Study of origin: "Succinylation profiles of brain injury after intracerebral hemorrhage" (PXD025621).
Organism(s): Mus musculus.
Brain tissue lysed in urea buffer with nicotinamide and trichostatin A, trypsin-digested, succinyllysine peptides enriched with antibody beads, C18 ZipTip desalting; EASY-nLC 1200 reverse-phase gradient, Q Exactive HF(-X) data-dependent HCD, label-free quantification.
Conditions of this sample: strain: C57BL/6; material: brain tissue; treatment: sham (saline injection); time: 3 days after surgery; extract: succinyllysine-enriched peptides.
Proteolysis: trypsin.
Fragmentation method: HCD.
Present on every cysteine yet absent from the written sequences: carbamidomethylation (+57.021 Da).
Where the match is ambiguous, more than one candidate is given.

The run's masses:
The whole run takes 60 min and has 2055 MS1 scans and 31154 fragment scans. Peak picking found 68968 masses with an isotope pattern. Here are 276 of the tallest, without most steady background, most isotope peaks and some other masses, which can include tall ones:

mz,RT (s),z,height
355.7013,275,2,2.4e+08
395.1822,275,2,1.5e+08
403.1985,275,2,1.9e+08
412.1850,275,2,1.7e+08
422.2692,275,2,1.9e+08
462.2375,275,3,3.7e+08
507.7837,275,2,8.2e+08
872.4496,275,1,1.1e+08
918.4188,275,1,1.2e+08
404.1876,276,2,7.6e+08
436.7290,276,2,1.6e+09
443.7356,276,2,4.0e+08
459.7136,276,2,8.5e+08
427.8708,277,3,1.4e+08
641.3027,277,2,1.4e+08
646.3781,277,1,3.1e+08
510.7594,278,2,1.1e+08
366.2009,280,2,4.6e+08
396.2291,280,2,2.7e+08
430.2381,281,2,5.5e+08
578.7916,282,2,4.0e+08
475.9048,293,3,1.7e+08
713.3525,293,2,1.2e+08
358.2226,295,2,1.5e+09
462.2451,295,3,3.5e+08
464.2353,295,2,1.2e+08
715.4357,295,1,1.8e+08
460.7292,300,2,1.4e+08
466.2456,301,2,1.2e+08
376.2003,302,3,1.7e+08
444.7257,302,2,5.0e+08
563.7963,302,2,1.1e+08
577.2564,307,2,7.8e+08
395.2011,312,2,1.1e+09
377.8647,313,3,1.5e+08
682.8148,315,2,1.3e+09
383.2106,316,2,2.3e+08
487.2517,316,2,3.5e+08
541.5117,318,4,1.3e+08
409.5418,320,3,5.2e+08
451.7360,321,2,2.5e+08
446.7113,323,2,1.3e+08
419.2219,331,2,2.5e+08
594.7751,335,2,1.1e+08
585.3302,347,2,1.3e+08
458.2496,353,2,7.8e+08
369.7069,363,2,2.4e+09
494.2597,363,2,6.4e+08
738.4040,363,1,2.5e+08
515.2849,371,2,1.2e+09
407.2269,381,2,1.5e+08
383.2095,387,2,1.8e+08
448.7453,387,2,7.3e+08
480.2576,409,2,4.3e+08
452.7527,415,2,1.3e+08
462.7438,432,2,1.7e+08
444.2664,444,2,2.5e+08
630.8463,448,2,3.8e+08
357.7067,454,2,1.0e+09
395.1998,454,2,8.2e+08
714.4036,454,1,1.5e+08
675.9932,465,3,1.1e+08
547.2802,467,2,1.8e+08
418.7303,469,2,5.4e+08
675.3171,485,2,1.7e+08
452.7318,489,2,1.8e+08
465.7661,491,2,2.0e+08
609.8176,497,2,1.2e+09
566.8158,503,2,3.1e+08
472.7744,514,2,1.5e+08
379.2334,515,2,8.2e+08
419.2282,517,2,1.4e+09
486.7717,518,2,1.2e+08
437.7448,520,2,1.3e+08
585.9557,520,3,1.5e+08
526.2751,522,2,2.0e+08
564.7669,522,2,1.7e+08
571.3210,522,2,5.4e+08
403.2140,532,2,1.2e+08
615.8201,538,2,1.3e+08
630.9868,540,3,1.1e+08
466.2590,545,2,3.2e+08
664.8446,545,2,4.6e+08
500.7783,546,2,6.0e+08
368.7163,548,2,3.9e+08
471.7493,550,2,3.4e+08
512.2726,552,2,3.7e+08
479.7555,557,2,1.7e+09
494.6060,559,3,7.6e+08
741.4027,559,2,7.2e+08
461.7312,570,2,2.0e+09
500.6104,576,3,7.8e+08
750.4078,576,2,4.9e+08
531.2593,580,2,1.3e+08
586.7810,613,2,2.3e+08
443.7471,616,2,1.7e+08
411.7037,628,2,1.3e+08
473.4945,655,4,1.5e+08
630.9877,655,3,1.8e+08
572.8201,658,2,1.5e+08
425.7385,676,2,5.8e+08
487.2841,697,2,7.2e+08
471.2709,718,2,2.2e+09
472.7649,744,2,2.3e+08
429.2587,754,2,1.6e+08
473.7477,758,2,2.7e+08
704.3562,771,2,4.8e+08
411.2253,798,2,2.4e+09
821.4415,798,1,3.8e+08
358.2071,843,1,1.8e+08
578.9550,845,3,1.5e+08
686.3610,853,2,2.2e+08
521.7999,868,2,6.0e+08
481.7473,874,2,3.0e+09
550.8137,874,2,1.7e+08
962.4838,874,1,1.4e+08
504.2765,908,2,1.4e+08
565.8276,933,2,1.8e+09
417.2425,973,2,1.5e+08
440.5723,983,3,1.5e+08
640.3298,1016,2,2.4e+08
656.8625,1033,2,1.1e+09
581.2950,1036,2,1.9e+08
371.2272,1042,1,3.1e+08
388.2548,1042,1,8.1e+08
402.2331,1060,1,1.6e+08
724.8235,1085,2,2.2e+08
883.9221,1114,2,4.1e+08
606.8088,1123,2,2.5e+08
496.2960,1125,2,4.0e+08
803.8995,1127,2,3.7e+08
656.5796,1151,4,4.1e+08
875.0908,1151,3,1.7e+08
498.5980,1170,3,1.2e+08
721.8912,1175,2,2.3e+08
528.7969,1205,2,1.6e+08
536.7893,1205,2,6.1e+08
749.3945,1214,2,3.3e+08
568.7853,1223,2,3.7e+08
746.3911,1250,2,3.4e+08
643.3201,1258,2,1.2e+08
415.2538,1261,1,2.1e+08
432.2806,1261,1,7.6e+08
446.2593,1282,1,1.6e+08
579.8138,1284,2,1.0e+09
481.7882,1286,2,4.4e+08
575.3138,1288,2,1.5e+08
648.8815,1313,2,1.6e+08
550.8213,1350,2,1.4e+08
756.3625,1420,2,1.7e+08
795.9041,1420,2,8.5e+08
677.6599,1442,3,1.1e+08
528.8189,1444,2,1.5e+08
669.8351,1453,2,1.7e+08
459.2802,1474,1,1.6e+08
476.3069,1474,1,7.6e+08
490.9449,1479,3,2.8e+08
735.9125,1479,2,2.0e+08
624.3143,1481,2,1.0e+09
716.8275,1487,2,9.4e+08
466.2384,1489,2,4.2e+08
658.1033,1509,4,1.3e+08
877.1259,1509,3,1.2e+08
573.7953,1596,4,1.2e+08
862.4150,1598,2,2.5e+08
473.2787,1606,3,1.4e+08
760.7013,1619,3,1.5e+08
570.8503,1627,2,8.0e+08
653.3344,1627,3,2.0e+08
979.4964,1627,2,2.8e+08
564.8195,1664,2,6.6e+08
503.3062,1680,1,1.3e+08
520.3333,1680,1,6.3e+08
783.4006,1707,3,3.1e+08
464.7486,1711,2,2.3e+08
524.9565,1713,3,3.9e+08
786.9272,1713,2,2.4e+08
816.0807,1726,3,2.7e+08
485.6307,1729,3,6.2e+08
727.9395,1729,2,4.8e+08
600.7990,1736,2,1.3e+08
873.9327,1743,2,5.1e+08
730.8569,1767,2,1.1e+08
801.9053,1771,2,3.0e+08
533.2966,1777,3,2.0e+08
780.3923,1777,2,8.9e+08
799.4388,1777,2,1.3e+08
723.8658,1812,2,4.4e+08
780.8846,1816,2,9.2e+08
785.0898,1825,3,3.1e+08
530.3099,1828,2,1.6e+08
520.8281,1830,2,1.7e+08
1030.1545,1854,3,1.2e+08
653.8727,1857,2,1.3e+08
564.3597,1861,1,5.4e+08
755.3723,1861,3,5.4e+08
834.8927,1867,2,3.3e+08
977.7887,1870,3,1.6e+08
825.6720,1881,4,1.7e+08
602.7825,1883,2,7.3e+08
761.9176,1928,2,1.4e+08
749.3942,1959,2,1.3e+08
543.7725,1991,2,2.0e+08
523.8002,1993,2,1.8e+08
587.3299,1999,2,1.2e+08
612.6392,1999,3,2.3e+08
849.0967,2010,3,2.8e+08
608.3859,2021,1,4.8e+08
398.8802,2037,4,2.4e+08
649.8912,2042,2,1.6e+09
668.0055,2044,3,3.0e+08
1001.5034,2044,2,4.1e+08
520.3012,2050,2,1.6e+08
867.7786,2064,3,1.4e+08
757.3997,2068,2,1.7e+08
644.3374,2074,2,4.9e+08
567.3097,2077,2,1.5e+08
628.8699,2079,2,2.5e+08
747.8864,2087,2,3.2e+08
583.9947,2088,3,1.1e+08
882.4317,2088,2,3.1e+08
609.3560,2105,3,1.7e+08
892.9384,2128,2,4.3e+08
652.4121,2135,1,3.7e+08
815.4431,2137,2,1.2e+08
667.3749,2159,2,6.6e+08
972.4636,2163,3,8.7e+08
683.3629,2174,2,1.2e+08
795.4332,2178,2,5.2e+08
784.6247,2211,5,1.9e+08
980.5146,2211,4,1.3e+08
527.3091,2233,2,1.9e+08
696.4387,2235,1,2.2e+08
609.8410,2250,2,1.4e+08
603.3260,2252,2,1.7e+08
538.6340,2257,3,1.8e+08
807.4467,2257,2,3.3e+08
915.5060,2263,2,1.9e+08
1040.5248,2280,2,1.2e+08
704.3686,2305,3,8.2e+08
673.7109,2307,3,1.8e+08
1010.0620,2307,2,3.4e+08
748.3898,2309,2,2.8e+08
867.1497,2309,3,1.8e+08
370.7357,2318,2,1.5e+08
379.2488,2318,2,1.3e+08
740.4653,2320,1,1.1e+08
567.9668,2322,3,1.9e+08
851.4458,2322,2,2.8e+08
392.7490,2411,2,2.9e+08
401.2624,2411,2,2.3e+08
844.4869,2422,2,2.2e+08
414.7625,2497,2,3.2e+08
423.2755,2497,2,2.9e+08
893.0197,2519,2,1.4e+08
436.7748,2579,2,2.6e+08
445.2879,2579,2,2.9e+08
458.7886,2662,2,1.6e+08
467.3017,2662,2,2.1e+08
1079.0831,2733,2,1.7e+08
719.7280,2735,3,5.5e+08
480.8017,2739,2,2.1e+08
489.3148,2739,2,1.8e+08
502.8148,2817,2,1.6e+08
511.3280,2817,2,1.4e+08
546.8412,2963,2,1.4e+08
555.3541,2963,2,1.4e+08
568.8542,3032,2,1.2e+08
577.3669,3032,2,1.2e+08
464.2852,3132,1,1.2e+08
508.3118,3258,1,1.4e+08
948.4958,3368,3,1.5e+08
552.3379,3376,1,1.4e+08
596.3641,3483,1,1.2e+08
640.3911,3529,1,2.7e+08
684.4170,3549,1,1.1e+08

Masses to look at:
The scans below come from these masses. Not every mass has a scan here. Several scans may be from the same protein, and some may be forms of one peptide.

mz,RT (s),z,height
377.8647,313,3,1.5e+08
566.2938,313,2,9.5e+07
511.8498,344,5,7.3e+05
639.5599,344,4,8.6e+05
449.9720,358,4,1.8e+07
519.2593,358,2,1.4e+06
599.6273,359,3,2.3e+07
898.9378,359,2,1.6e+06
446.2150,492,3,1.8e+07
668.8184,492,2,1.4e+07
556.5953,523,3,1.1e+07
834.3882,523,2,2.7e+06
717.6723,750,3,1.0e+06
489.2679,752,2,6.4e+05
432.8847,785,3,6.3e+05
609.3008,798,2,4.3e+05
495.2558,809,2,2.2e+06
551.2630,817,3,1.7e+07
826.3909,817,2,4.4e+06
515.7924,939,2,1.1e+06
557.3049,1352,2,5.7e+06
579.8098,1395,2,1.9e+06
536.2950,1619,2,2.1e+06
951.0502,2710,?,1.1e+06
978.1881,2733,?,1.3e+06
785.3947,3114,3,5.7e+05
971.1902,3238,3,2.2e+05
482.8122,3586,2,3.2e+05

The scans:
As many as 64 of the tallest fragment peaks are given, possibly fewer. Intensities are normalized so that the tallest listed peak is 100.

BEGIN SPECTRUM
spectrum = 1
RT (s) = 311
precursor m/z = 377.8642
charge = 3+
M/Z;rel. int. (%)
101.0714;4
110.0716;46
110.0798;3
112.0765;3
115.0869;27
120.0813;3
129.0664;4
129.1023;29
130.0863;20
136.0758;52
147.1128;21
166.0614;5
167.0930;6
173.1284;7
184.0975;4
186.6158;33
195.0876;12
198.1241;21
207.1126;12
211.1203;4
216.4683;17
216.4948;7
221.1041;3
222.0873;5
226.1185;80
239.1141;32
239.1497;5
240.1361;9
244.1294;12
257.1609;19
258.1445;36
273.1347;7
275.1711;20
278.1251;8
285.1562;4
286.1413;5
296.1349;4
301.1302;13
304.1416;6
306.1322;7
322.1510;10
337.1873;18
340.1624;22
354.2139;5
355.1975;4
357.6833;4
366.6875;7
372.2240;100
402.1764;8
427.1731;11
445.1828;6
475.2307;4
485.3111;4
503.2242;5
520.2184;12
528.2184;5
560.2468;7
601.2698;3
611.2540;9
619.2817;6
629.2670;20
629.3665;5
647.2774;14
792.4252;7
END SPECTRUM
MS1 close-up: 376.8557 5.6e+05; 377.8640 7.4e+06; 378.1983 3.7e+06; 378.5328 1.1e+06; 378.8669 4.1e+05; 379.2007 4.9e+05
Peak assignments: 147.1128 is y1+ +K, 275.1711 is y2+ +Q, 372.2240 is y3+ +P, 186.6158 is y3++, 485.3111 is y4+ +L, 629.3665 is y6+ +GS, 792.4252 is y7+ +Y, 340.1624 is b3+ +TTH, 503.2242 is b4+ +Y, 560.2468 is b5+ +G, 647.2774 is b6+ +S, 129.1023 is y1-H2O+, 130.0863 is y1-NH3+, 257.1609 is y2-H2O+, 258.1445 is y2-NH3+, 354.2139 is y3-H2O+, 355.1975 is y3-NH3+, 322.1510 is b3-H2O+, 629.2670 is b6-H2O+, 475.2307 is a4+, 619.2817 is a6+, 198.1241 is internal PQ-CO, 211.1203 is internal TH-CO, 221.1041 is internal TH-H2O, 226.1185 is internal PQ, 239.1141 is internal TH, 273.1347 is internal HY-CO, 301.1302 is internal HY, 402.1764 is internal THY, 445.1828 is internal HYGS, 101.0714 is imm(Q), 110.0716 is imm(H), 136.0758 is imm(Y)
Putative peptide: TTHYGSLPQK (prob. 0.95)
Source protein: Isoform 4 of Myelin basic protein (Mbp, P04370-4) (or a close relative)

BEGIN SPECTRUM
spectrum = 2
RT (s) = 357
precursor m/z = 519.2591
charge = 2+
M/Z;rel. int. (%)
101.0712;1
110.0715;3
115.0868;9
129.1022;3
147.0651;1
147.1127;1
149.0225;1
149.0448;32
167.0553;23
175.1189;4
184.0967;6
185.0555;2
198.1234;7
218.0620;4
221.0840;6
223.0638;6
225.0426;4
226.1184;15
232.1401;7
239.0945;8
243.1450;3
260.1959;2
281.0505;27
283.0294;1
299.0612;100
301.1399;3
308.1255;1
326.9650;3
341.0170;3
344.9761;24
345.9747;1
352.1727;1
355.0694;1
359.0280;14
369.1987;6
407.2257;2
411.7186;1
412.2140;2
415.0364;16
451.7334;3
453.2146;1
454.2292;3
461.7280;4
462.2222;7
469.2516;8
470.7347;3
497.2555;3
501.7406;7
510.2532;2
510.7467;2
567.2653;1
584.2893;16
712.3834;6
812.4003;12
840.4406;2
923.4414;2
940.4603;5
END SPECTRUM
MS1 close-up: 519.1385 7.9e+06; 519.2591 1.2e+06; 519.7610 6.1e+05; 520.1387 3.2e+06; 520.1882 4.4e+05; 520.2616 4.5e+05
Peak assignments: 175.1189 is y1+ +R, 232.1401 is y2+ +G, 369.1987 is y3+ +H, 497.2555 is y4+ +Q, 584.2893 is y5+ +S, 812.4003 is y6+ +K[Succinyl], 940.4603 is y7+ +Q, 470.7347 is y7++, 226.1184 is b2+ +PQ, 454.2292 is b3+ +K[Succinyl], 352.1727 is y3-NH3+, 567.2653 is y5-NH3+, 461.7280 is y7-H2O++, 462.2222 is y7-NH3++, 198.1234 is a2+, 510.2532 is precursor-H2O++, 510.7467 is precursor-NH3++, 101.0712 is imm(Q), 110.0715 is imm(H)
Putative peptide: PQK[Succinyl]SQHGR (prob. 0.90)
Source protein: Isoform 4 of Myelin basic protein (Mbp, P04370-4) (or a close relative)

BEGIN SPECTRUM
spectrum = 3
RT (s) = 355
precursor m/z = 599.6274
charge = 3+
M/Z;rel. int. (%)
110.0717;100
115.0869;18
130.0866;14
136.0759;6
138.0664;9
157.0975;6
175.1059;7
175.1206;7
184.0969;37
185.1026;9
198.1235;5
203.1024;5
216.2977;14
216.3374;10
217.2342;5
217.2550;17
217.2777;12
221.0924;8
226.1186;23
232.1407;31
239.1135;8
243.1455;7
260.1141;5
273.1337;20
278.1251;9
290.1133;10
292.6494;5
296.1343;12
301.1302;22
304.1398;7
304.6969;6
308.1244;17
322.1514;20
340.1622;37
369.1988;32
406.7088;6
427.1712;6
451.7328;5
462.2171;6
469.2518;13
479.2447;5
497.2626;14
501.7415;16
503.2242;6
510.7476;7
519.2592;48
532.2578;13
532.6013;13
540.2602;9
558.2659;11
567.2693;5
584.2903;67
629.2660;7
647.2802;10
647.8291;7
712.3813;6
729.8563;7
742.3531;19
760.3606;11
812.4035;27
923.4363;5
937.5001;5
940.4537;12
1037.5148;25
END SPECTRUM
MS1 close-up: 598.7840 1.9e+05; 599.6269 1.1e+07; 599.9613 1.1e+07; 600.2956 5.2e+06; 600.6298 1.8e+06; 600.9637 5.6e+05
Against scan 2, the neutral mass is about 759.36 Da heavier. The two peak together, so the shorter may have broken off the longer in the ion source. The peaks in common include that scan's y1+, y2+, y3+, y4+, y5+, y6+ and y7+.
Peak assignments: 175.1206 is y1+ +R, 232.1407 is y2+ +G, 369.1988 is y3+ +H, 185.1026 is y3++, 497.2626 is y4+ +Q, 584.2903 is y5+ +S, 292.6494 is y5++, 812.4035 is y6+ +K[Succinyl], 406.7088 is y6++, 940.4537 is y7+ +Q, 1037.5148 is y8+ +P, 519.2592 is y8++, 647.8291 is y11++ +GSL, 203.1024 is b2+ +TT, 340.1622 is b3+ +H, 503.2242 is b4+ +Y, 647.2802 is b6+ +GS, 760.3606 is b7+ +L, 479.2447 is y4-H2O+, 567.2693 is y5-NH3+, 923.4363 is y7-NH3+, 462.2171 is y7-NH3++, 510.7476 is y8-NH3++, 322.1514 is b3-H2O+, 629.2660 is b6-H2O+, 742.3531 is b7-H2O+, 175.1059 is a2+, 198.1235 is internal PQ-CO, 221.0924 is internal YG, 226.1186 is internal PQ, 239.1135 is internal TH, 273.1337 is internal HY-CO, 290.1133 is internal YGS-H2O, 301.1302 is internal HY, 308.1244 is internal YGS, 110.0717 is imm(H), 136.0759 is imm(Y)
Putative peptide: TTHYGSLPQK[Succinyl]SQHGR (prob. 0.99)
Source protein: Isoform 4 of Myelin basic protein (Mbp, P04370-4) (or a close relative)

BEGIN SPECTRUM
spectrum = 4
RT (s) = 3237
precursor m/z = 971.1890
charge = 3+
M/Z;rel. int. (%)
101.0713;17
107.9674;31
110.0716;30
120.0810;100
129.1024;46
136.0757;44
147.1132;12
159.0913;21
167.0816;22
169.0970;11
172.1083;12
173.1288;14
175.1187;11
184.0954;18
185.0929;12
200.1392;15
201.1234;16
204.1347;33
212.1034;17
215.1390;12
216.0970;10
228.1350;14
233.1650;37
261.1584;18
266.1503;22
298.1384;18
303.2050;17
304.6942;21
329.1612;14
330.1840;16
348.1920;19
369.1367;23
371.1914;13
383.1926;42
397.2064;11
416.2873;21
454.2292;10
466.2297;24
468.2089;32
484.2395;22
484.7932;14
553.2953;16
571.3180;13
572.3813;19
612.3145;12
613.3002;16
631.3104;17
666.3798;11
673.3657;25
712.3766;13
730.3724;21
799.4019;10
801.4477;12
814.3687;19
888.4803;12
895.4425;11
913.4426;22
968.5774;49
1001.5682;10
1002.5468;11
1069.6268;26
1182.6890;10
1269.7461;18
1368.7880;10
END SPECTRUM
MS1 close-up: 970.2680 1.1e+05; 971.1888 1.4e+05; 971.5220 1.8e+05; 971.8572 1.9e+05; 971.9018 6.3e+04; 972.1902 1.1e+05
Peak assignments: 147.1132 is y1+ +K, 204.1347 is y2+ +G, 303.2050 is y3+ +V, 416.2873 is y4+ +L, 572.3813 is y6+ +GV, 968.5774 is y10+, 484.7932 is y10++, 1069.6268 is y11+ +T, 1269.7461 is y13+ +SI, 814.3687 is b8+, 913.4426 is b9+ +V, 129.1024 is y1-H2O+, 369.1367 is b4-H2O+, 468.2089 is b5-H2O+, 895.4425 is b9-H2O+, 298.1384 is internal PAE, 329.1612 is internal WAA, 330.1840 is internal TFV-H2O, 348.1920 is internal TFV, 371.1914 is internal SPSV, 383.1926 is internal PGK[Succinyl], 397.2064 is internal PAEV, 454.2292 is internal PAEVG, 484.2395 is internal PGK[Succinyl]T, 553.2953 is internal PAEVGV, 612.3145 is internal PSVWAA, 631.3104 is internal PGK[Succinyl]TF, 120.0810 is imm(F), 159.0913 is imm(W)
Putative peptide: DSPSVWAAVPGK[Succinyl]TFVSITPAEVGVLVGK (prob. 0.90)
Source protein: Profilin-1 (Pfn1, P62962)

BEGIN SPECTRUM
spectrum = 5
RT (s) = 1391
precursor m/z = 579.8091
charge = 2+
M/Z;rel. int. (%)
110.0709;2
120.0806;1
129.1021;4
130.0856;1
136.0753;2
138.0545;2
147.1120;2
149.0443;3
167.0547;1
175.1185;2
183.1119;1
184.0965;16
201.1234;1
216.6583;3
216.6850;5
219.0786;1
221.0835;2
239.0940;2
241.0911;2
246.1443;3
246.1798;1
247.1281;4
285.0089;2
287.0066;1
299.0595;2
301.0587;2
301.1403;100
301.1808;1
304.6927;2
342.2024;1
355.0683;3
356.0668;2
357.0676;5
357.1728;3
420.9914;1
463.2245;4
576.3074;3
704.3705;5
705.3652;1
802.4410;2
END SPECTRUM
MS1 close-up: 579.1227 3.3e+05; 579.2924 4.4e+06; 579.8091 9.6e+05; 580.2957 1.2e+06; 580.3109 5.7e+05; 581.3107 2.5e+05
Peak assignments: 175.1185 is y1+ +R, 463.2245 is y4+ +SSN, 576.3074 is y5+ +I, 704.3705 is y6+ +Q
Putative peptide: [Acetyl]-ALK[Succinyl]QISSNR (prob. 0.90)
Source protein: S-formylglutathione hydrolase (Esd, Q9R0P3)

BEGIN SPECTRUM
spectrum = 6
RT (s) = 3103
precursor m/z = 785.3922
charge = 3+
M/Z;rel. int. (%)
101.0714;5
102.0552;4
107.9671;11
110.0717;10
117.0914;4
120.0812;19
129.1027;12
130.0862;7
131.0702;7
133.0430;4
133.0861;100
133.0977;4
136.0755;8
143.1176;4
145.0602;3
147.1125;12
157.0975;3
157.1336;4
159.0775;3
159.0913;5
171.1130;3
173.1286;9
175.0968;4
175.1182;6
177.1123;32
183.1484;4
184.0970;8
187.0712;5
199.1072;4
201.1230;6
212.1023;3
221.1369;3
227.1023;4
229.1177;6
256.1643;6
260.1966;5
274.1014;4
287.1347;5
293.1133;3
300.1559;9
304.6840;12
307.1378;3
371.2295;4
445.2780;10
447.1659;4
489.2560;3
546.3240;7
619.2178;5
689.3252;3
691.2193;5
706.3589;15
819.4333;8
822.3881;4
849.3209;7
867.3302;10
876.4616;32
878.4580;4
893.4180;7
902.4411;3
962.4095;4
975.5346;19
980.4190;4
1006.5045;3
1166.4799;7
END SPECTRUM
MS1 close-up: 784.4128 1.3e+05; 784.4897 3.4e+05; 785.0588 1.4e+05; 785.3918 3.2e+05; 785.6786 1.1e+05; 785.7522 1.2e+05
Peak assignments: none
Putative peptide: unassigned

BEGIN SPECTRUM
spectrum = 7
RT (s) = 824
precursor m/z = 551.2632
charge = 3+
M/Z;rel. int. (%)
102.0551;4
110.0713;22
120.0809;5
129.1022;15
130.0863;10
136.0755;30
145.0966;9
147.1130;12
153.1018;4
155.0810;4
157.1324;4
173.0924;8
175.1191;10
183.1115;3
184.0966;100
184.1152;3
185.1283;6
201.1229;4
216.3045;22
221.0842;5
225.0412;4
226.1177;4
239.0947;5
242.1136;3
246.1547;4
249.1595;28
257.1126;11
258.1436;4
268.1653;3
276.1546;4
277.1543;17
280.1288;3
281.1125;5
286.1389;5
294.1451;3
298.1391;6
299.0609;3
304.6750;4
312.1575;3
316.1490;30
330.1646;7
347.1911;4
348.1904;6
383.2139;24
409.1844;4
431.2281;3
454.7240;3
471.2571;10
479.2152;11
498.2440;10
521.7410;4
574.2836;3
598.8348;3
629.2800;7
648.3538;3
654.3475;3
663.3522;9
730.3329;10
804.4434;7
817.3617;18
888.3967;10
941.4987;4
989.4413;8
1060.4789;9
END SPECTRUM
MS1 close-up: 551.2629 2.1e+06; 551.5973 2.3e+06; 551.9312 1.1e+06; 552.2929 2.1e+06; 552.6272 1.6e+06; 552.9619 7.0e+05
Peak assignments: 175.1191 is y1+ +R, 246.1547 is y2+ +A, 383.2139 is y3+ +H, 498.2440 is y4+ +D, 629.2800 is y5+ +M, 730.3329 is y6+ +T, 817.3617 is y7+ +S, 409.1844 is y7++, 888.3967 is y8+ +A, 989.4413 is y9+ +T, 1060.4789 is y10+ +A, 316.1490 is b2+ +SK[Succinyl], 479.2152 is b3+ +Y, 521.7410 is y10-H2O++, 298.1391 is b2-H2O+, 574.2836 is b4-H2O+, 348.1904 is internal YLA, 110.0713 is imm(H), 136.0755 is imm(Y)
Putative peptide: SK[Succinyl]YLATASTMDHAR (prob. 0.99)
Source protein: Isoform 4 of Myelin basic protein (Mbp, P04370-4) (or a close relative)

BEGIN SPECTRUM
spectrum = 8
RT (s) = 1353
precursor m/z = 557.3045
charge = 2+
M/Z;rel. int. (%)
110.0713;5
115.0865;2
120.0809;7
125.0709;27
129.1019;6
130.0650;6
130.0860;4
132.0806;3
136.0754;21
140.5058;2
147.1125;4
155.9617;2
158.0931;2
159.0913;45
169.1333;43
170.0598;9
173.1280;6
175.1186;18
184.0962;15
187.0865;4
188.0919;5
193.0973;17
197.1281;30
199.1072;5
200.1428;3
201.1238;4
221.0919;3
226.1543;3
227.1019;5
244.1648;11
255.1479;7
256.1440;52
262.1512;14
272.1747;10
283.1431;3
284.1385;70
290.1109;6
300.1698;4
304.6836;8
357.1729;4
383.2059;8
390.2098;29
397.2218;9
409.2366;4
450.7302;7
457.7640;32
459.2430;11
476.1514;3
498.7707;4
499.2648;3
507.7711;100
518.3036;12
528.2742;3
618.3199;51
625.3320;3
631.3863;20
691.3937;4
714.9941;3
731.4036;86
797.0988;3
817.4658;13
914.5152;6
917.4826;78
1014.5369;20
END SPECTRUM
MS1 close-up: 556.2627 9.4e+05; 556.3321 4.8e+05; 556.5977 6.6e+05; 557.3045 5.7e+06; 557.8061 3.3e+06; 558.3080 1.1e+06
Peak assignments: 175.1186 is y1+ +R, 262.1512 is y2+ +S, 390.2098 is y3+ +Q, 618.3199 is y4+ +K[Succinyl], 731.4036 is y5+ +L, 917.4826 is y6+ +W, 459.2430 is y6++, 1014.5369 is y7+ +P, 507.7711 is y7++, 197.1281 is b2+ +VP, 383.2059 is b3+ +W, 158.0931 is y1-NH3+, 450.7302 is y6-NH3++, 498.7707 is y7-H2O++, 169.1333 is a2+, 256.1440 is internal PW-CO, 272.1747 is internal WL-CO, 284.1385 is internal PW, 300.1698 is internal WL, 397.2218 is internal PWL, 625.3320 is internal PWLK[Succinyl], 159.0913 is imm(W)
Putative peptide: VPWLK[Succinyl]QSR (prob. 0.99)
Source protein: Isoform 4 of Myelin basic protein (Mbp, P04370-4)

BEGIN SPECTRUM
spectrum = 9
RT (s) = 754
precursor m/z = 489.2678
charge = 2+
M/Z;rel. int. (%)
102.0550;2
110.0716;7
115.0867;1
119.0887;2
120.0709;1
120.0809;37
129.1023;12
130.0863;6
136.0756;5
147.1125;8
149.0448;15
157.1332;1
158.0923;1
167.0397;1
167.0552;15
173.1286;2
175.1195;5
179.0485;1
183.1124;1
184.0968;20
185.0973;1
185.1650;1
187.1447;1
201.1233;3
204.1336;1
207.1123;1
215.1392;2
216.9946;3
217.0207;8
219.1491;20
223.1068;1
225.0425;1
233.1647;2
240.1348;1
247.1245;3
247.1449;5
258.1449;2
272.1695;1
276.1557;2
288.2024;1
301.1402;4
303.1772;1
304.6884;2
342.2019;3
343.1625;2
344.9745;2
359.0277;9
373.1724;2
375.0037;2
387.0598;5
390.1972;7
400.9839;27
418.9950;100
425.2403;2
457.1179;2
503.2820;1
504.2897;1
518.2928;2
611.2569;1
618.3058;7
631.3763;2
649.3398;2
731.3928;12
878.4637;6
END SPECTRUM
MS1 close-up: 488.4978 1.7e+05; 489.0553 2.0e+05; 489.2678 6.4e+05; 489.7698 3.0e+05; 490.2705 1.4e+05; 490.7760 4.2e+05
Peak assignments: 147.1125 is y1+ +K, 276.1557 is y2+ +E, 390.1972 is y3+ +N, 618.3058 is y4+ +K[Succinyl], 731.3928 is y5+ +L, 878.4637 is y6+ +F, 247.1449 is b2+ +VF, 129.1023 is y1-H2O+, 130.0863 is y1-NH3+, 258.1449 is y2-H2O+, 373.1724 is y3-NH3+, 301.1402 is y4-NH3++, 219.1491 is a2+, 102.0550 is imm(E), 120.0809 is imm(F)
Putative peptide: VFLK[Succinyl]NEK (prob. 0.99)
Source protein: Inorganic pyrophosphatase (Ppa1, Q9D819)

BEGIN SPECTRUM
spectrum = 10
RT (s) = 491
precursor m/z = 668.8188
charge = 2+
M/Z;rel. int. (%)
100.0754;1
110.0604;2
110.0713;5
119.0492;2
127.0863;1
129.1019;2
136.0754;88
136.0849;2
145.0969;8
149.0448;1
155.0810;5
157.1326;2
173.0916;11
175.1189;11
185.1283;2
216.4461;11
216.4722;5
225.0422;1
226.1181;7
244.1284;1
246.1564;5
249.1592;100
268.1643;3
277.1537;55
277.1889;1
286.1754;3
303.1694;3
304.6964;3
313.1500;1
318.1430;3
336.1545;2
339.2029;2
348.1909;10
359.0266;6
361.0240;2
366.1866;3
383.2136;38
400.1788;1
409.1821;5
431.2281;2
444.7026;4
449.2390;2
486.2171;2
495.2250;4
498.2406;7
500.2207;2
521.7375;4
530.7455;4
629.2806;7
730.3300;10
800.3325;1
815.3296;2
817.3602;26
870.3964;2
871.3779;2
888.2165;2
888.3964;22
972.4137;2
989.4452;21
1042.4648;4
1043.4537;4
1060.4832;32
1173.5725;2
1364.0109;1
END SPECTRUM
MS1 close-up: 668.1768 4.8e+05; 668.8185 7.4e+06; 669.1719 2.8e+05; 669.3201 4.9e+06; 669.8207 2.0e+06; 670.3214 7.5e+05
Against scan 7, this peptide measures about 315.14 Da lighter. The peaks in common include scan 7's y4+, y5+, y6+, y7+, y7++, y8+, y9+ and y10+.
Peak assignments: 175.1189 is y1+ +R, 246.1564 is y2+ +A, 383.2136 is y3+ +H, 498.2406 is y4+ +D, 629.2806 is y5+ +M, 730.3300 is y6+ +T, 817.3602 is y7+ +S, 409.1821 is y7++, 888.3964 is y8+ +A, 444.7026 is y8++, 989.4452 is y9+ +T, 495.2250 is y9++, 1060.4832 is y10+ +A, 530.7455 is y10++, 1173.5725 is y11+ +L, 277.1537 is b2+ +YL, 348.1909 is b3+ +A, 449.2390 is b4+ +T, 366.1866 is y3-NH3+, 800.3325 is y7-NH3+, 400.1788 is y7-H2O++, 871.3779 is y8-NH3+, 972.4137 is y9-NH3+, 486.2171 is y9-H2O++, 1042.4648 is y10-H2O+, 1043.4537 is y10-NH3+, 521.7375 is y10-H2O++, 431.2281 is b4-H2O+, 249.1592 is a2+, 145.0969 is internal AT-CO, 155.0810 is internal AT-H2O, 157.1326 is internal LA-CO, 173.0916 is internal AT, 185.1283 is internal LA, 226.1181 is internal ATA-H2O, 244.1284 is internal ATA, 268.1643 is internal LAT-H2O, 286.1754 is internal LAT, 110.0713 is imm(H), 136.0754 is imm(Y)
Putative peptide: YLATASTMDHAR (prob. 0.99)
Source protein: Isoform 4 of Myelin basic protein (Mbp, P04370-4) (or a close relative)

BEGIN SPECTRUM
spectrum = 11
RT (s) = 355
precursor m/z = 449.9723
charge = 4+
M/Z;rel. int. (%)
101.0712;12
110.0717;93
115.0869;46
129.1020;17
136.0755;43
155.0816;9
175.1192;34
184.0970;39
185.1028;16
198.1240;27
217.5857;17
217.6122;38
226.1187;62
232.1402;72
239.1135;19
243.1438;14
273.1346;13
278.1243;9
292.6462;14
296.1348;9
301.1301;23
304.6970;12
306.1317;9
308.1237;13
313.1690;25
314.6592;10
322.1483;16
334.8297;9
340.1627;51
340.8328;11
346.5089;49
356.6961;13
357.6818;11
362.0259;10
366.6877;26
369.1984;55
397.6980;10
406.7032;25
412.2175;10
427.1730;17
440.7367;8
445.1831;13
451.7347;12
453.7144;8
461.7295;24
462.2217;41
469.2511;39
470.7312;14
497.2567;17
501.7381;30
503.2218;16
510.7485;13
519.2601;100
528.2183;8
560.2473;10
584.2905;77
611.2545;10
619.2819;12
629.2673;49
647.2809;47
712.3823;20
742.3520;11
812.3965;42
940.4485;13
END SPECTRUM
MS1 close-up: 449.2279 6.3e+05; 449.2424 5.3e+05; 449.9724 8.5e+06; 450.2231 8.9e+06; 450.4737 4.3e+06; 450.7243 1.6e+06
The same neutral mass as scan 3, in a different charge state and at about the same time. Shared peaks include scan 3's y3++, y4+, y5+, y5++, y6+, y6++, y7+ and y8++.
Peak assignments: 175.1192 is y1+ +R, 232.1402 is y2+ +G, 369.1984 is y3+ +H, 185.1028 is y3++, 497.2567 is y4+ +Q, 584.2905 is y5+ +S, 292.6462 is y5++, 812.3965 is y6+ +K[Succinyl], 406.7032 is y6++, 940.4485 is y7+ +Q, 470.7312 is y7++, 519.2601 is y8++ +P, 346.5089 is y8+++, 340.1627 is b3+ +TTH, 503.2218 is b4+ +Y, 560.2473 is b5+ +G, 647.2809 is b6+ +S, 397.6980 is y6-H2O++, 461.7295 is y7-H2O++, 462.2217 is y7-NH3++, 510.7485 is y8-NH3++, 322.1483 is b3-H2O+, 629.2673 is b6-H2O+, 742.3520 is b7-H2O+, 619.2819 is a6+, 198.1240 is internal PQ-CO, 226.1187 is internal PQ, 239.1135 is internal TH, 273.1346 is internal HY-CO, 301.1301 is internal HY, 308.1237 is internal YGS, 445.1831 is internal HYGS, 101.0712 is imm(Q), 110.0717 is imm(H), 136.0755 is imm(Y)
Putative peptide: TTHYGSLPQK[Succinyl]SQHGR (prob. 0.99)
Source protein: Isoform 4 of Myelin basic protein (Mbp, P04370-4) (or a close relative)

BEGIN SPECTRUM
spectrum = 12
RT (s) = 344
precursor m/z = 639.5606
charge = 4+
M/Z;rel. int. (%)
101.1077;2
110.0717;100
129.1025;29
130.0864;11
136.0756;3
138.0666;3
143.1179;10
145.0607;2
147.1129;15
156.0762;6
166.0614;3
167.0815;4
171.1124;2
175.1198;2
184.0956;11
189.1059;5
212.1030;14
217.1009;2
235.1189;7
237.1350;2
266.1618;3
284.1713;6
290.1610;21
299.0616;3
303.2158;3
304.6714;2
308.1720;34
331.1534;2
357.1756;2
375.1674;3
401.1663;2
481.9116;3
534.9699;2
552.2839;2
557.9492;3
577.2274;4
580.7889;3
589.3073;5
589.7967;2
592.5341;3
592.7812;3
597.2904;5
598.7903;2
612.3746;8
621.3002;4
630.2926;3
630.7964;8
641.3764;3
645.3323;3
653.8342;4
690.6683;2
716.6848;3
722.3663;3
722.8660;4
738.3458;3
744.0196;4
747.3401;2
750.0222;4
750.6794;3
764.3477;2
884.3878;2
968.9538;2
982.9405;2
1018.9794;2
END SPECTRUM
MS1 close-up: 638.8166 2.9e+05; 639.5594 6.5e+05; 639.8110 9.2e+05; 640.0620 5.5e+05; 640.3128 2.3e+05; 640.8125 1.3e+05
Peak assignments: 147.1129 is y1+ +K, 284.1713 is y2+ +H, 641.3764 is y5+ +PLF, 653.8342 is y10++, 722.3663 is y11++ +H, 481.9116 is y11+++, 557.9492 is y12+++ +K[Succinyl], 1018.9794 is y15++ +YSD, 750.0222 is y17+++ +PN, 171.1124 is b2+ +AV, 308.1720 is b3+ +H, 884.3878 is b8+, 129.1025 is y1-H2O+, 130.0864 is y1-NH3+, 266.1618 is y2-H2O+, 290.1610 is b3-H2O+, 143.1179 is a2+, 212.1030 is internal PN, 235.1189 is internal HP, 237.1350 is internal VH, 375.1674 is internal PNY, 577.2274 is internal PNYSD, 101.1077 is imm(K), 110.0717 is imm(H), 136.0756 is imm(Y), 722.8660 is y11++ isotope
Putative peptide: AVHPNYSDK[Succinyl]HEENHRPLFHK (prob. 0.90)
Source protein: Aspartyl aminopeptidase (Dnpep, Q9Z2W0)

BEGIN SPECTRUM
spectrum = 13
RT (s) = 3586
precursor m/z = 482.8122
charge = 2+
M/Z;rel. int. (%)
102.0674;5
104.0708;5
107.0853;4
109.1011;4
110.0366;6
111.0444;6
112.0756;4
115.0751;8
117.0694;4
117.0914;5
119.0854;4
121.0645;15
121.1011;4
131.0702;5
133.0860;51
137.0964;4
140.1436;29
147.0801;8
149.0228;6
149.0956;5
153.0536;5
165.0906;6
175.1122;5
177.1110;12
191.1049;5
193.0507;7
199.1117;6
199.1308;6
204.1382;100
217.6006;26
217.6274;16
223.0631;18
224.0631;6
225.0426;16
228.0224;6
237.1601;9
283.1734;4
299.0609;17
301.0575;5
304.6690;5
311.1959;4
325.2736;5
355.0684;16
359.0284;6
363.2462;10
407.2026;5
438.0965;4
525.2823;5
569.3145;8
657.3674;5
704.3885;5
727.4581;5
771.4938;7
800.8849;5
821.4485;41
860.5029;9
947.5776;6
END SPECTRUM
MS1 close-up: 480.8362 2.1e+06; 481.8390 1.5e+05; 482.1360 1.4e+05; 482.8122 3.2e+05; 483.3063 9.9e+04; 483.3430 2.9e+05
Peak assignments: none
Putative peptide: no peptide assigned

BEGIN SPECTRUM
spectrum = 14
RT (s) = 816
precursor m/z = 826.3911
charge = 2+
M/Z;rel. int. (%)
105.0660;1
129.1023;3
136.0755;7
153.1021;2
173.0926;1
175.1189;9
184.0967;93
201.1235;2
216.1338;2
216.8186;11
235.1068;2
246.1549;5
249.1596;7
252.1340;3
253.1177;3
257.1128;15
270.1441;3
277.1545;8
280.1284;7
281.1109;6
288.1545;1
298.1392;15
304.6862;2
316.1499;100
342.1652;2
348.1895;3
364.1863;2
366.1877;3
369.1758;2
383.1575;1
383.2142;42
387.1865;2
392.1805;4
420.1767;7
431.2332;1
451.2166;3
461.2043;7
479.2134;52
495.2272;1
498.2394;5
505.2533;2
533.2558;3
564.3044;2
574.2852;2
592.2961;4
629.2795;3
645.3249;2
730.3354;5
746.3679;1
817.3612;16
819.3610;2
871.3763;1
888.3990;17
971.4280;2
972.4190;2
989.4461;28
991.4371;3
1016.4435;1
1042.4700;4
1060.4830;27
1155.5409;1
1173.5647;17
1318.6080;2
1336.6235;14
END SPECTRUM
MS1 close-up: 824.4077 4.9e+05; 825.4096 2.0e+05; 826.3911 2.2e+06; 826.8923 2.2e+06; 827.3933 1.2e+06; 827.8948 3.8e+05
Same neutral mass as scan 7, in a different charge state and at about the same time. The peaks in common include scan 7's y3+, y4+, y5+, y6+, y7+, y8+, y9+ and y10+.
Peak assignments: 175.1189 is y1+ +R, 246.1549 is y2+ +A, 383.2142 is y3+ +H, 498.2394 is y4+ +D, 629.2795 is y5+ +M, 730.3354 is y6+ +T, 817.3612 is y7+ +S, 888.3990 is y8+ +A, 989.4461 is y9+ +T, 495.2272 is y9++, 1060.4830 is y10+ +A, 1173.5647 is y11+ +L, 1336.6235 is y12+ +Y, 316.1499 is b2+ +SK[Succinyl], 479.2134 is b3+ +Y, 592.2961 is b4+ +L, 366.1877 is y3-NH3+, 871.3763 is y8-NH3+, 971.4280 is y9-H2O+, 972.4190 is y9-NH3+, 1042.4700 is y10-H2O+, 1318.6080 is y12-H2O+, 298.1392 is b2-H2O+, 461.2043 is b3-H2O+, 574.2852 is b4-H2O+, 645.3249 is b5-H2O+, 746.3679 is b6-H2O+, 288.1545 is a2+, 451.2166 is a3+, 564.3044 is a4+, 173.0926 is internal AT, 249.1596 is internal YL-CO, 277.1545 is internal YL, 348.1895 is internal YLA, 364.1863 is internal K[Succinyl]Y-CO, 392.1805 is internal K[Succinyl]Y, 136.0755 is imm(Y)
Putative peptide: SK[Succinyl]YLATASTMDHAR (prob. 0.99)
Source protein: Isoform 4 of Myelin basic protein (Mbp, P04370-4) (or a close relative)

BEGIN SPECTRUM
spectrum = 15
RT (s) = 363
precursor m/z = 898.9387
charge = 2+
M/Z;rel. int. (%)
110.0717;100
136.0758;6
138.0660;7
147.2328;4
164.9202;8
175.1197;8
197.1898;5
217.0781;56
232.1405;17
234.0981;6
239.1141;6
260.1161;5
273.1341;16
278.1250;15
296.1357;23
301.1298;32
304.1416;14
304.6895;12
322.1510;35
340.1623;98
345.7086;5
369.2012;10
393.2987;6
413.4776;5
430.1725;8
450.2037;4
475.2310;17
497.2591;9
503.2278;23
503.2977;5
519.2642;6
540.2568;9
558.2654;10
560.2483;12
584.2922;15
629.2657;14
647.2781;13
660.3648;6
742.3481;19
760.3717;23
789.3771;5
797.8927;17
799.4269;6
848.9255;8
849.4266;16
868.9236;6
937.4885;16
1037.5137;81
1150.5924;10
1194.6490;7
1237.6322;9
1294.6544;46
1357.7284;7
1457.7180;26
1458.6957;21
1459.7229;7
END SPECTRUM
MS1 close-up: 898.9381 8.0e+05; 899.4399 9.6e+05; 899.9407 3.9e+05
The same neutral mass as scan 3, in a different charge state and at about the same time. The peaks in common include scan 3's b7+, y1+, y2+, y3+, y4+, y5+, y8+ and y8++.
Peak assignments: 175.1197 is y1+ +R, 232.1405 is y2+ +G, 369.2012 is y3+ +H, 497.2591 is y4+ +Q, 584.2922 is y5+ +S, 1037.5137 is y8+ +PQK[Succinyl], 519.2642 is y8++, 1150.5924 is y9+ +L, 1237.6322 is y10+ +S, 1294.6544 is y11+ +G, 1457.7180 is y12+ +Y, 797.8927 is y13++ +H, 340.1623 is b3+ +TTH, 503.2278 is b4+ +Y, 560.2483 is b5+ +G, 647.2781 is b6+ +S, 760.3717 is b7+ +L, 789.3771 is y13-NH3++, 322.1510 is b3-H2O+, 629.2657 is b6-H2O+, 742.3481 is b7-H2O+, 475.2310 is a4+, 239.1141 is internal TH, 273.1341 is internal HY-CO, 301.1298 is internal HY, 110.0717 is imm(H), 136.0758 is imm(Y)
Putative peptide: TTHYGSLPQK[Succinyl]SQHGR (prob. 0.99)
Source protein: Isoform 4 of Myelin basic protein (Mbp, P04370-4) (or a close relative)

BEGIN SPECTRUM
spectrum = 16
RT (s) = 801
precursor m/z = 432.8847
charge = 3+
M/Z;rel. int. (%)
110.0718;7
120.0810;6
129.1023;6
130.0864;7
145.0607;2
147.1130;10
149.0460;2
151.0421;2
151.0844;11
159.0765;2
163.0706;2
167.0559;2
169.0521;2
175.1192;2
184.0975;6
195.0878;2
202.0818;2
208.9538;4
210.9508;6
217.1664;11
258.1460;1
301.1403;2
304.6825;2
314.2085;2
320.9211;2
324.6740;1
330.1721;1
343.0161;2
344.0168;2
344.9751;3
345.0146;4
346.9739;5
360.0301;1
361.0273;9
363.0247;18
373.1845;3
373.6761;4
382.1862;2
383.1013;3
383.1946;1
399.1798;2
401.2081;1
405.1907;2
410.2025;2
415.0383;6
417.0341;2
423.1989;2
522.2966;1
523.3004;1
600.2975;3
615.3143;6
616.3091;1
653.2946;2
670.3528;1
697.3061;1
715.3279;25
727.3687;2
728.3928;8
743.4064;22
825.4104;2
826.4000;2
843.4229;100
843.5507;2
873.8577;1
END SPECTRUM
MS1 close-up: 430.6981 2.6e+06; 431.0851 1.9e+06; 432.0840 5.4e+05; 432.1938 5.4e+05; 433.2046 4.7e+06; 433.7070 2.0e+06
Peak assignments: none
Putative peptide: not identified

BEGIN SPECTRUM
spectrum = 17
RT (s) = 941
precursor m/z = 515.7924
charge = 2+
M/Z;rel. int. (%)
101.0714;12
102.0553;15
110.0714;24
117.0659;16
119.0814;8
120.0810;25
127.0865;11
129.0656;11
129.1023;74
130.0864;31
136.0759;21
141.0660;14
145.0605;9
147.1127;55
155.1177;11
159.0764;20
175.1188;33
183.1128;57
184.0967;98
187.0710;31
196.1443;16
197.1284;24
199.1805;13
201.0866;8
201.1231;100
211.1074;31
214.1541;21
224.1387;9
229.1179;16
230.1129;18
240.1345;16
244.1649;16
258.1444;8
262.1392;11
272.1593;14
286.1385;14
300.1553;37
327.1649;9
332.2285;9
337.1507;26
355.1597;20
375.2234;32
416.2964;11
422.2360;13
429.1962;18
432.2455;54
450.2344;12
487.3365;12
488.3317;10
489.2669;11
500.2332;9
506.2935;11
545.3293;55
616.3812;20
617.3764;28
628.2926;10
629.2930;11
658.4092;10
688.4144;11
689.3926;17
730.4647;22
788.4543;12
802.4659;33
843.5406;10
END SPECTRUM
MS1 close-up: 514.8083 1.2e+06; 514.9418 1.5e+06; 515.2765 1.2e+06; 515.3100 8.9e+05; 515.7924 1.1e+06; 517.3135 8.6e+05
Peak assignments: 147.1127 is y1+ +K, 375.2234 is y2+ +K[Succinyl], 432.2455 is y3+ +G, 545.3293 is y4+ +I, 658.4092 is y5+ +I, 802.4659 is y7+ +GS, 229.1179 is b2+ +EV, 286.1385 is b3+ +G, 129.1023 is y1-H2O+, 130.0864 is y1-NH3+, 211.1074 is b2-H2O+, 355.1597 is b4-H2O+, 102.0553 is a1+, 201.1231 is a2+, 258.1444 is a3+
Putative peptide: EVGSIIGK[Succinyl]K (prob. 0.99)
Source protein: Poly(rC)-binding protein 1 (Pcbp1, P60335) (or a close relative)
Another precursor seems to contribute: GELLEAIKR, charge 2, m/z 514.81; its peaks: 175.1188 is y1+, 187.0710 is b2+, 300.1553 is b3+, 416.2964 is y3+, 487.3365 is y4+, 616.3812 is y5+

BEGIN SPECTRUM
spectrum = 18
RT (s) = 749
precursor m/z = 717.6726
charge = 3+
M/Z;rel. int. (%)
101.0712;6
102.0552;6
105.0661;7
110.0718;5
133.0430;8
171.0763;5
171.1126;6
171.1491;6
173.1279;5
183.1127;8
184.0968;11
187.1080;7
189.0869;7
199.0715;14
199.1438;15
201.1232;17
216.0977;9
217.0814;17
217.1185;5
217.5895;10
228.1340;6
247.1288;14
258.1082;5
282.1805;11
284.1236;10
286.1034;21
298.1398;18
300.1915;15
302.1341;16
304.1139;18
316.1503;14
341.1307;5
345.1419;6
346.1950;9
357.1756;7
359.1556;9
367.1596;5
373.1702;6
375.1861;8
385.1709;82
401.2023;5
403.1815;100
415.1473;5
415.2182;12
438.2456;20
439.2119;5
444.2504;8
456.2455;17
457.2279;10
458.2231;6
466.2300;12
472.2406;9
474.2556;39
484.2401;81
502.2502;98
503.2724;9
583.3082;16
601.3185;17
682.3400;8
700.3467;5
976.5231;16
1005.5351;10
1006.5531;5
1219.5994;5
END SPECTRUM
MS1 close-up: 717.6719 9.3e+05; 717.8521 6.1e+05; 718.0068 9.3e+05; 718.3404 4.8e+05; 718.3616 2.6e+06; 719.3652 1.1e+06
Peak assignments: 438.2456 is y4+, 1005.5351 is y8+, 503.2724 is y8++, 682.3400 is y11++ +PTC, 217.0814 is b2+ +ES, 304.1139 is b3+ +S, 199.0715 is b2-H2O+, 286.1034 is b3-H2O+, 415.1473 is b4-H2O+, 102.0552 is a1+, 189.0869 is a2+, 101.0712 is imm(Q), 110.0718 is imm(H), 133.0430 is imm(C(cam))
Putative peptide: ESSEQVQPTCPK[Succinyl]ELPGHK (prob. 0.80) / ESSEQVQPTCPKELPGHK[Succinyl] (prob. 0.05)
Too few site-determining ions to place the modification firmly.
Source protein: Tetraspanin-2 (Tspan2, Q922J6)

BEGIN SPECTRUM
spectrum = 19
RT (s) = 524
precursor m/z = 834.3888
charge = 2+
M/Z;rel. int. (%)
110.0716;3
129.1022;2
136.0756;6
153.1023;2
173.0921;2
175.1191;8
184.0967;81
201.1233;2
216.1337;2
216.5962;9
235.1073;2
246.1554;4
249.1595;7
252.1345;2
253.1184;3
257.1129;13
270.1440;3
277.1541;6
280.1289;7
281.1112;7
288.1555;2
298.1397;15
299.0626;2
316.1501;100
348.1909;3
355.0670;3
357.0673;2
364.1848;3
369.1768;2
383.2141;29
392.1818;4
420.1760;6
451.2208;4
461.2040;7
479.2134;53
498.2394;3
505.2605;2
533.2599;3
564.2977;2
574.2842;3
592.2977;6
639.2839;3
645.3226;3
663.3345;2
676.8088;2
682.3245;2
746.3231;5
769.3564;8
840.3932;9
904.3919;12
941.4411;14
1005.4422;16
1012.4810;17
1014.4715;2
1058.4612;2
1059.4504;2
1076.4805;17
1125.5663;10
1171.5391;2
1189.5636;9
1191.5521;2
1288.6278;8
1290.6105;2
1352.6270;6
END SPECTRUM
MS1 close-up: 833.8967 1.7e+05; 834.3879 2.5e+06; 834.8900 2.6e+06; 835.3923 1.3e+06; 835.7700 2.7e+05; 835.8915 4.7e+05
Relative to scan 7, this peptide measures about 16.00 Da heavier. Shared peaks include that scan's b2+, b3+, y1+, y2+, y3+ and y4+. Shifted by that mass: scan 7's y6+ to 746.3231, y8+ to 904.3919, y9+ to 1005.4422, y10+ to 1076.4805.
Peak assignments: 175.1191 is y1+ +R, 246.1554 is y2+ +A, 383.2141 is y3+ +H, 498.2394 is y4+ +D, 746.3231 is y6+ +TM[Oxidation], 904.3919 is y8+ +AS, 1005.4422 is y9+ +T, 1076.4805 is y10+ +A, 1189.5636 is y11+ +L, 1352.6270 is y12+ +Y, 316.1501 is b2+ +SK[Succinyl], 479.2134 is b3+ +Y, 592.2977 is b4+ +L, 663.3345 is b5+ +A, 682.3245 is y6-CH4SO+, 769.3564 is y7-CH4SO+, 840.3932 is y8-CH4SO+, 941.4411 is y9-CH4SO+, 1012.4810 is y10-CH4SO+, 1058.4612 is y10-H2O+, 1059.4504 is y10-NH3+, 1125.5663 is y11-CH4SO+, 1288.6278 is y12-CH4SO+, 298.1397 is b2-H2O+, 461.2040 is b3-H2O+, 574.2842 is b4-H2O+, 645.3226 is b5-H2O+, 288.1555 is a2+, 451.2208 is a3+, 173.0921 is internal AT, 249.1595 is internal YL-CO, 277.1541 is internal YL, 348.1909 is internal YLA, 364.1848 is internal K[Succinyl]Y-CO, 392.1818 is internal K[Succinyl]Y, 110.0716 is imm(H), 136.0756 is imm(Y)
Putative peptide: SK[Succinyl]YLATASTM[Oxidation]DHAR (prob. 0.99)
Source protein: Isoform 4 of Myelin basic protein (Mbp, P04370-4) (or a close relative)

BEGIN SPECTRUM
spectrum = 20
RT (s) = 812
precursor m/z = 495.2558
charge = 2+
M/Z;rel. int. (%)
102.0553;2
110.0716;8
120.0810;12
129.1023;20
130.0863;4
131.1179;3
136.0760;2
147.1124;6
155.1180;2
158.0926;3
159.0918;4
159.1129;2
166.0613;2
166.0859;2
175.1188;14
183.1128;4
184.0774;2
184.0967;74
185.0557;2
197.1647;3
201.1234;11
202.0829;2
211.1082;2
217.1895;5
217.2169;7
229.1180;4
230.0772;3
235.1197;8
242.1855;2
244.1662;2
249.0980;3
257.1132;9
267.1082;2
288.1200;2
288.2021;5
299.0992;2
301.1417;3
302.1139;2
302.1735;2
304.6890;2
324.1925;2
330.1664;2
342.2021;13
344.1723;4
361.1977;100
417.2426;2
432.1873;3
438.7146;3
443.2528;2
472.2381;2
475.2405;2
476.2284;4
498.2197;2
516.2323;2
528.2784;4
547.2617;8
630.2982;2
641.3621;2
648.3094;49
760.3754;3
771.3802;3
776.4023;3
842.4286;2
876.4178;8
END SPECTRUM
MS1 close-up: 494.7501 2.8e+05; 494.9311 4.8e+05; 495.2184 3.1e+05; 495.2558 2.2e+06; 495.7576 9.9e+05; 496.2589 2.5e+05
Peak assignments: 175.1188 is y1+ +R, 361.1977 is y2+ +W, 476.2284 is y3+ +D, 547.2617 is y4+ +A, 648.3094 is y5+ +T, 876.4178 is y6+ +K[Succinyl], 438.7146 is y6++, 342.2021 is b2+ +LK[Succinyl], 443.2528 is b3+ +T, 158.0926 is y1-NH3+, 344.1723 is y2-NH3+, 630.2982 is y5-H2O+, 324.1925 is b2-H2O+, 288.1200 is internal TAD, 302.1139 is internal DW, 302.1735 is internal K[Succinyl]T-CO, 330.1664 is internal K[Succinyl]T, 516.2323 is internal K[Succinyl]TAD, 159.0918 is imm(W)
Putative peptide: LK[Succinyl]TADWR (prob. 0.99)
Source protein: PH and SEC7 domain-containing protein 3 (Psd3, Q2PFD7) (or a close relative)

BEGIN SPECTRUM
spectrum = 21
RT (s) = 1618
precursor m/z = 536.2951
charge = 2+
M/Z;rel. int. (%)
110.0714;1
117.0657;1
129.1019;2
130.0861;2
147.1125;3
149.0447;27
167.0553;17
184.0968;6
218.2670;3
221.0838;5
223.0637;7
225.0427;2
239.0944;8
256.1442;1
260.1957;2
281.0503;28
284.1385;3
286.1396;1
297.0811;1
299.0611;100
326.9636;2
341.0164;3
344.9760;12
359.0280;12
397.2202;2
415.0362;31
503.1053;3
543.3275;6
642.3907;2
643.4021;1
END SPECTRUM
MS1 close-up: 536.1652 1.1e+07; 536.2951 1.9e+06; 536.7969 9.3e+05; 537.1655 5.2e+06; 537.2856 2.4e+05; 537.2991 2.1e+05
Peak assignments: 147.1125 is y1+ +K, 260.1957 is y2+ +L, 543.3275 is y4+ +PW, 642.3907 is y5+ +V, 129.1019 is y1-H2O+, 130.0861 is y1-NH3+, 117.0657 is a2+
Putative peptide: GSGK[Succinyl]VPWLK (prob. 0.90)
Source protein: Isoform 4 of Myelin basic protein (Mbp, P04370-4)

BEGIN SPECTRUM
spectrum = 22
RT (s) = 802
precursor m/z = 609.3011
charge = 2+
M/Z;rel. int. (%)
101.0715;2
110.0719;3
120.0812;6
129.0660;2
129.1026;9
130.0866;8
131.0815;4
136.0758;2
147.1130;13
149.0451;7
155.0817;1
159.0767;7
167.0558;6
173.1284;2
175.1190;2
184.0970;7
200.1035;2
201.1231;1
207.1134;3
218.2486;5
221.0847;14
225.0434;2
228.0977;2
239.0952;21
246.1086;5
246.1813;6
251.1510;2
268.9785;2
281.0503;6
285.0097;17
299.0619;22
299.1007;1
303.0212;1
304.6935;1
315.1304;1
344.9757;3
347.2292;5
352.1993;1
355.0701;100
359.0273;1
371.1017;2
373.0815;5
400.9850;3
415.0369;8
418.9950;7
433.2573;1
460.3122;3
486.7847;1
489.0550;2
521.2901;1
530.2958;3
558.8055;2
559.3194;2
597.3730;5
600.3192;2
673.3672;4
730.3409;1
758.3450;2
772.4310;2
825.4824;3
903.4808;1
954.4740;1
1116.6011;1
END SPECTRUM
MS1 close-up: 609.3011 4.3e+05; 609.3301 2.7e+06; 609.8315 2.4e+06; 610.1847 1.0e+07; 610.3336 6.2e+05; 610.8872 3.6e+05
Peak assignments: 175.1190 is y1+ +R, 673.3672 is y5+, 772.4310 is y6+ +V, 903.4808 is y7+ +M, 129.0660 is b2+ +GA, 200.1035 is b3+ +A, 315.1304 is b4+ +D, 101.0715 is a2+
Putative peptide: GAADMVAQAK[Succinyl]R (prob. 0.90)
Source protein: Dihydropyrimidinase-related protein 4 (Dpysl4, O35098)

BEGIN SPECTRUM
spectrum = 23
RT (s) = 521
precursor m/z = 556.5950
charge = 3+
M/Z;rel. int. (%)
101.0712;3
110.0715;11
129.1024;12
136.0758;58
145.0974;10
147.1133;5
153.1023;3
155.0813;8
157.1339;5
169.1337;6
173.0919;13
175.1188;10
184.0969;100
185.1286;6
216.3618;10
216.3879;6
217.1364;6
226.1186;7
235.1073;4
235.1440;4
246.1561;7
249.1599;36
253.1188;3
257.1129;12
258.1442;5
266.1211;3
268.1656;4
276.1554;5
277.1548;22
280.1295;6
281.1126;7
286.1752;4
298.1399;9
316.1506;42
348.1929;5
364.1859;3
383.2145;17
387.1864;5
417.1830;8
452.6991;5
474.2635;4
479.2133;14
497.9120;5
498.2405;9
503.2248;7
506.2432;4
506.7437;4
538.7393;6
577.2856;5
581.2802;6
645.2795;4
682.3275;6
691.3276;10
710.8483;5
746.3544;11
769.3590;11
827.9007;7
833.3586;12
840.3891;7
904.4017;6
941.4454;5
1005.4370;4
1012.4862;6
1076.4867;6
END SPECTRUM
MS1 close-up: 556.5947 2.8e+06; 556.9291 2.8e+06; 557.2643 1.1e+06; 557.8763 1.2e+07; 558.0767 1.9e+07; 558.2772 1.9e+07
The same neutral mass as scan 19, in a different charge state and at about the same time. Shared peaks include scan 19's b3+, y1+, y2+, y3+, y4+, y8+, y9+ and y10+.
Peak assignments: 175.1188 is y1+ +R, 246.1561 is y2+ +A, 383.2145 is y3+ +H, 498.2405 is y4+ +D, 645.2795 is y5+ +M[Oxidation], 833.3586 is y7+ +ST, 417.1830 is y7++, 904.4017 is y8+ +A, 452.6991 is y8++, 1005.4370 is y9+ +T, 503.2248 is y9++, 1076.4867 is y10+ +A, 538.7393 is y10++, 316.1506 is b2+ +SK[Succinyl], 479.2133 is b3+ +Y, 581.2802 is y5-CH4SO+, 682.3275 is y6-CH4SO+, 769.3590 is y7-CH4SO+, 941.4454 is y9-CH4SO+, 1012.4862 is y10-CH4SO+, 506.7437 is y10-CH4SO++, 298.1399 is b2-H2O+, 268.1656 is internal LAT-H2O, 286.1752 is internal LAT, 348.1929 is internal YLA, 110.0715 is imm(H), 136.0758 is imm(Y)
Putative peptide: SK[Succinyl]YLATASTM[Oxidation]DHAR (prob. 0.99)
Source protein: Isoform 4 of Myelin basic protein (Mbp, P04370-4) (or a close relative)

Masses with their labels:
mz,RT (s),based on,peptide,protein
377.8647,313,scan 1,TTHYGSLPQK,Mbp (or a close relative)
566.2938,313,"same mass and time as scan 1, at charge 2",TTHYGSLPQK,Mbp (or a close relative)
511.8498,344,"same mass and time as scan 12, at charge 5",AVHPNYSDK[Succinyl]HEENHRPLFHK,Dnpep
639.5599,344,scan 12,AVHPNYSDK[Succinyl]HEENHRPLFHK,Dnpep
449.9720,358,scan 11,TTHYGSLPQK[Succinyl]SQHGR,Mbp (or a close relative)
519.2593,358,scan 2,PQK[Succinyl]SQHGR,Mbp (or a close relative)
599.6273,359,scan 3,TTHYGSLPQK[Succinyl]SQHGR,Mbp (or a close relative)
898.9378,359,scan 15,TTHYGSLPQK[Succinyl]SQHGR,Mbp (or a close relative)
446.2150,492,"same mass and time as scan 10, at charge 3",YLATASTMDHAR,Mbp (or a close relative)
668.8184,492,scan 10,YLATASTMDHAR,Mbp (or a close relative)
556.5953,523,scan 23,SK[Succinyl]YLATASTM[Oxidation]DHAR,Mbp (or a close relative)
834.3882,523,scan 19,SK[Succinyl]YLATASTM[Oxidation]DHAR,Mbp (or a close relative)
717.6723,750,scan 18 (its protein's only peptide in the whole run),ESSEQVQPTCPK[Succinyl]ELPGHK (site uncertain),Tspan2 (rests on one peptide)
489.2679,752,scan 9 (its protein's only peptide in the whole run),VFLK[Succinyl]NEK,Ppa1 (rests on one peptide)
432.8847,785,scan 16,not assigned,-
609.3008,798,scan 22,GAADMVAQAK[Succinyl]R,Dpysl4
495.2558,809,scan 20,LK[Succinyl]TADWR,Psd3 (or a close relative)
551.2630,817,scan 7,SK[Succinyl]YLATASTMDHAR,Mbp (or a close relative)
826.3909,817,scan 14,SK[Succinyl]YLATASTMDHAR,Mbp (or a close relative)
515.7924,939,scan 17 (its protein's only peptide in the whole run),EVGSIIGK[Succinyl]K,Pcbp1 (or a close relative) (rests on one peptide)
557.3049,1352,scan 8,VPWLK[Succinyl]QSR,Mbp
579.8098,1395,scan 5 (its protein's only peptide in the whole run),[Acetyl]-ALK[Succinyl]QISSNR,Esd (rests on one peptide)
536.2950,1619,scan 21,GSGK[Succinyl]VPWLK,Mbp
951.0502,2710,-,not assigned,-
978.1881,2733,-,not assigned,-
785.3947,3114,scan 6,not assigned,-
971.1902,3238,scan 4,DSPSVWAAVPGK[Succinyl]TFVSITPAEVGVLVGK,Pfn1
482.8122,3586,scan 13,not assigned,-

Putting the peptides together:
- Scans 1, 2, 3, 7, 8, 10, 11, 14, 15, 19, 21 and 23: 7 peptides of Isoform 4 of Myelin basic protein (Mbp, P04370-4). These scans cover residues 11-24, 54-65 and 89-103 of its 195 residues. 5 of the peptides could also come from a close relative.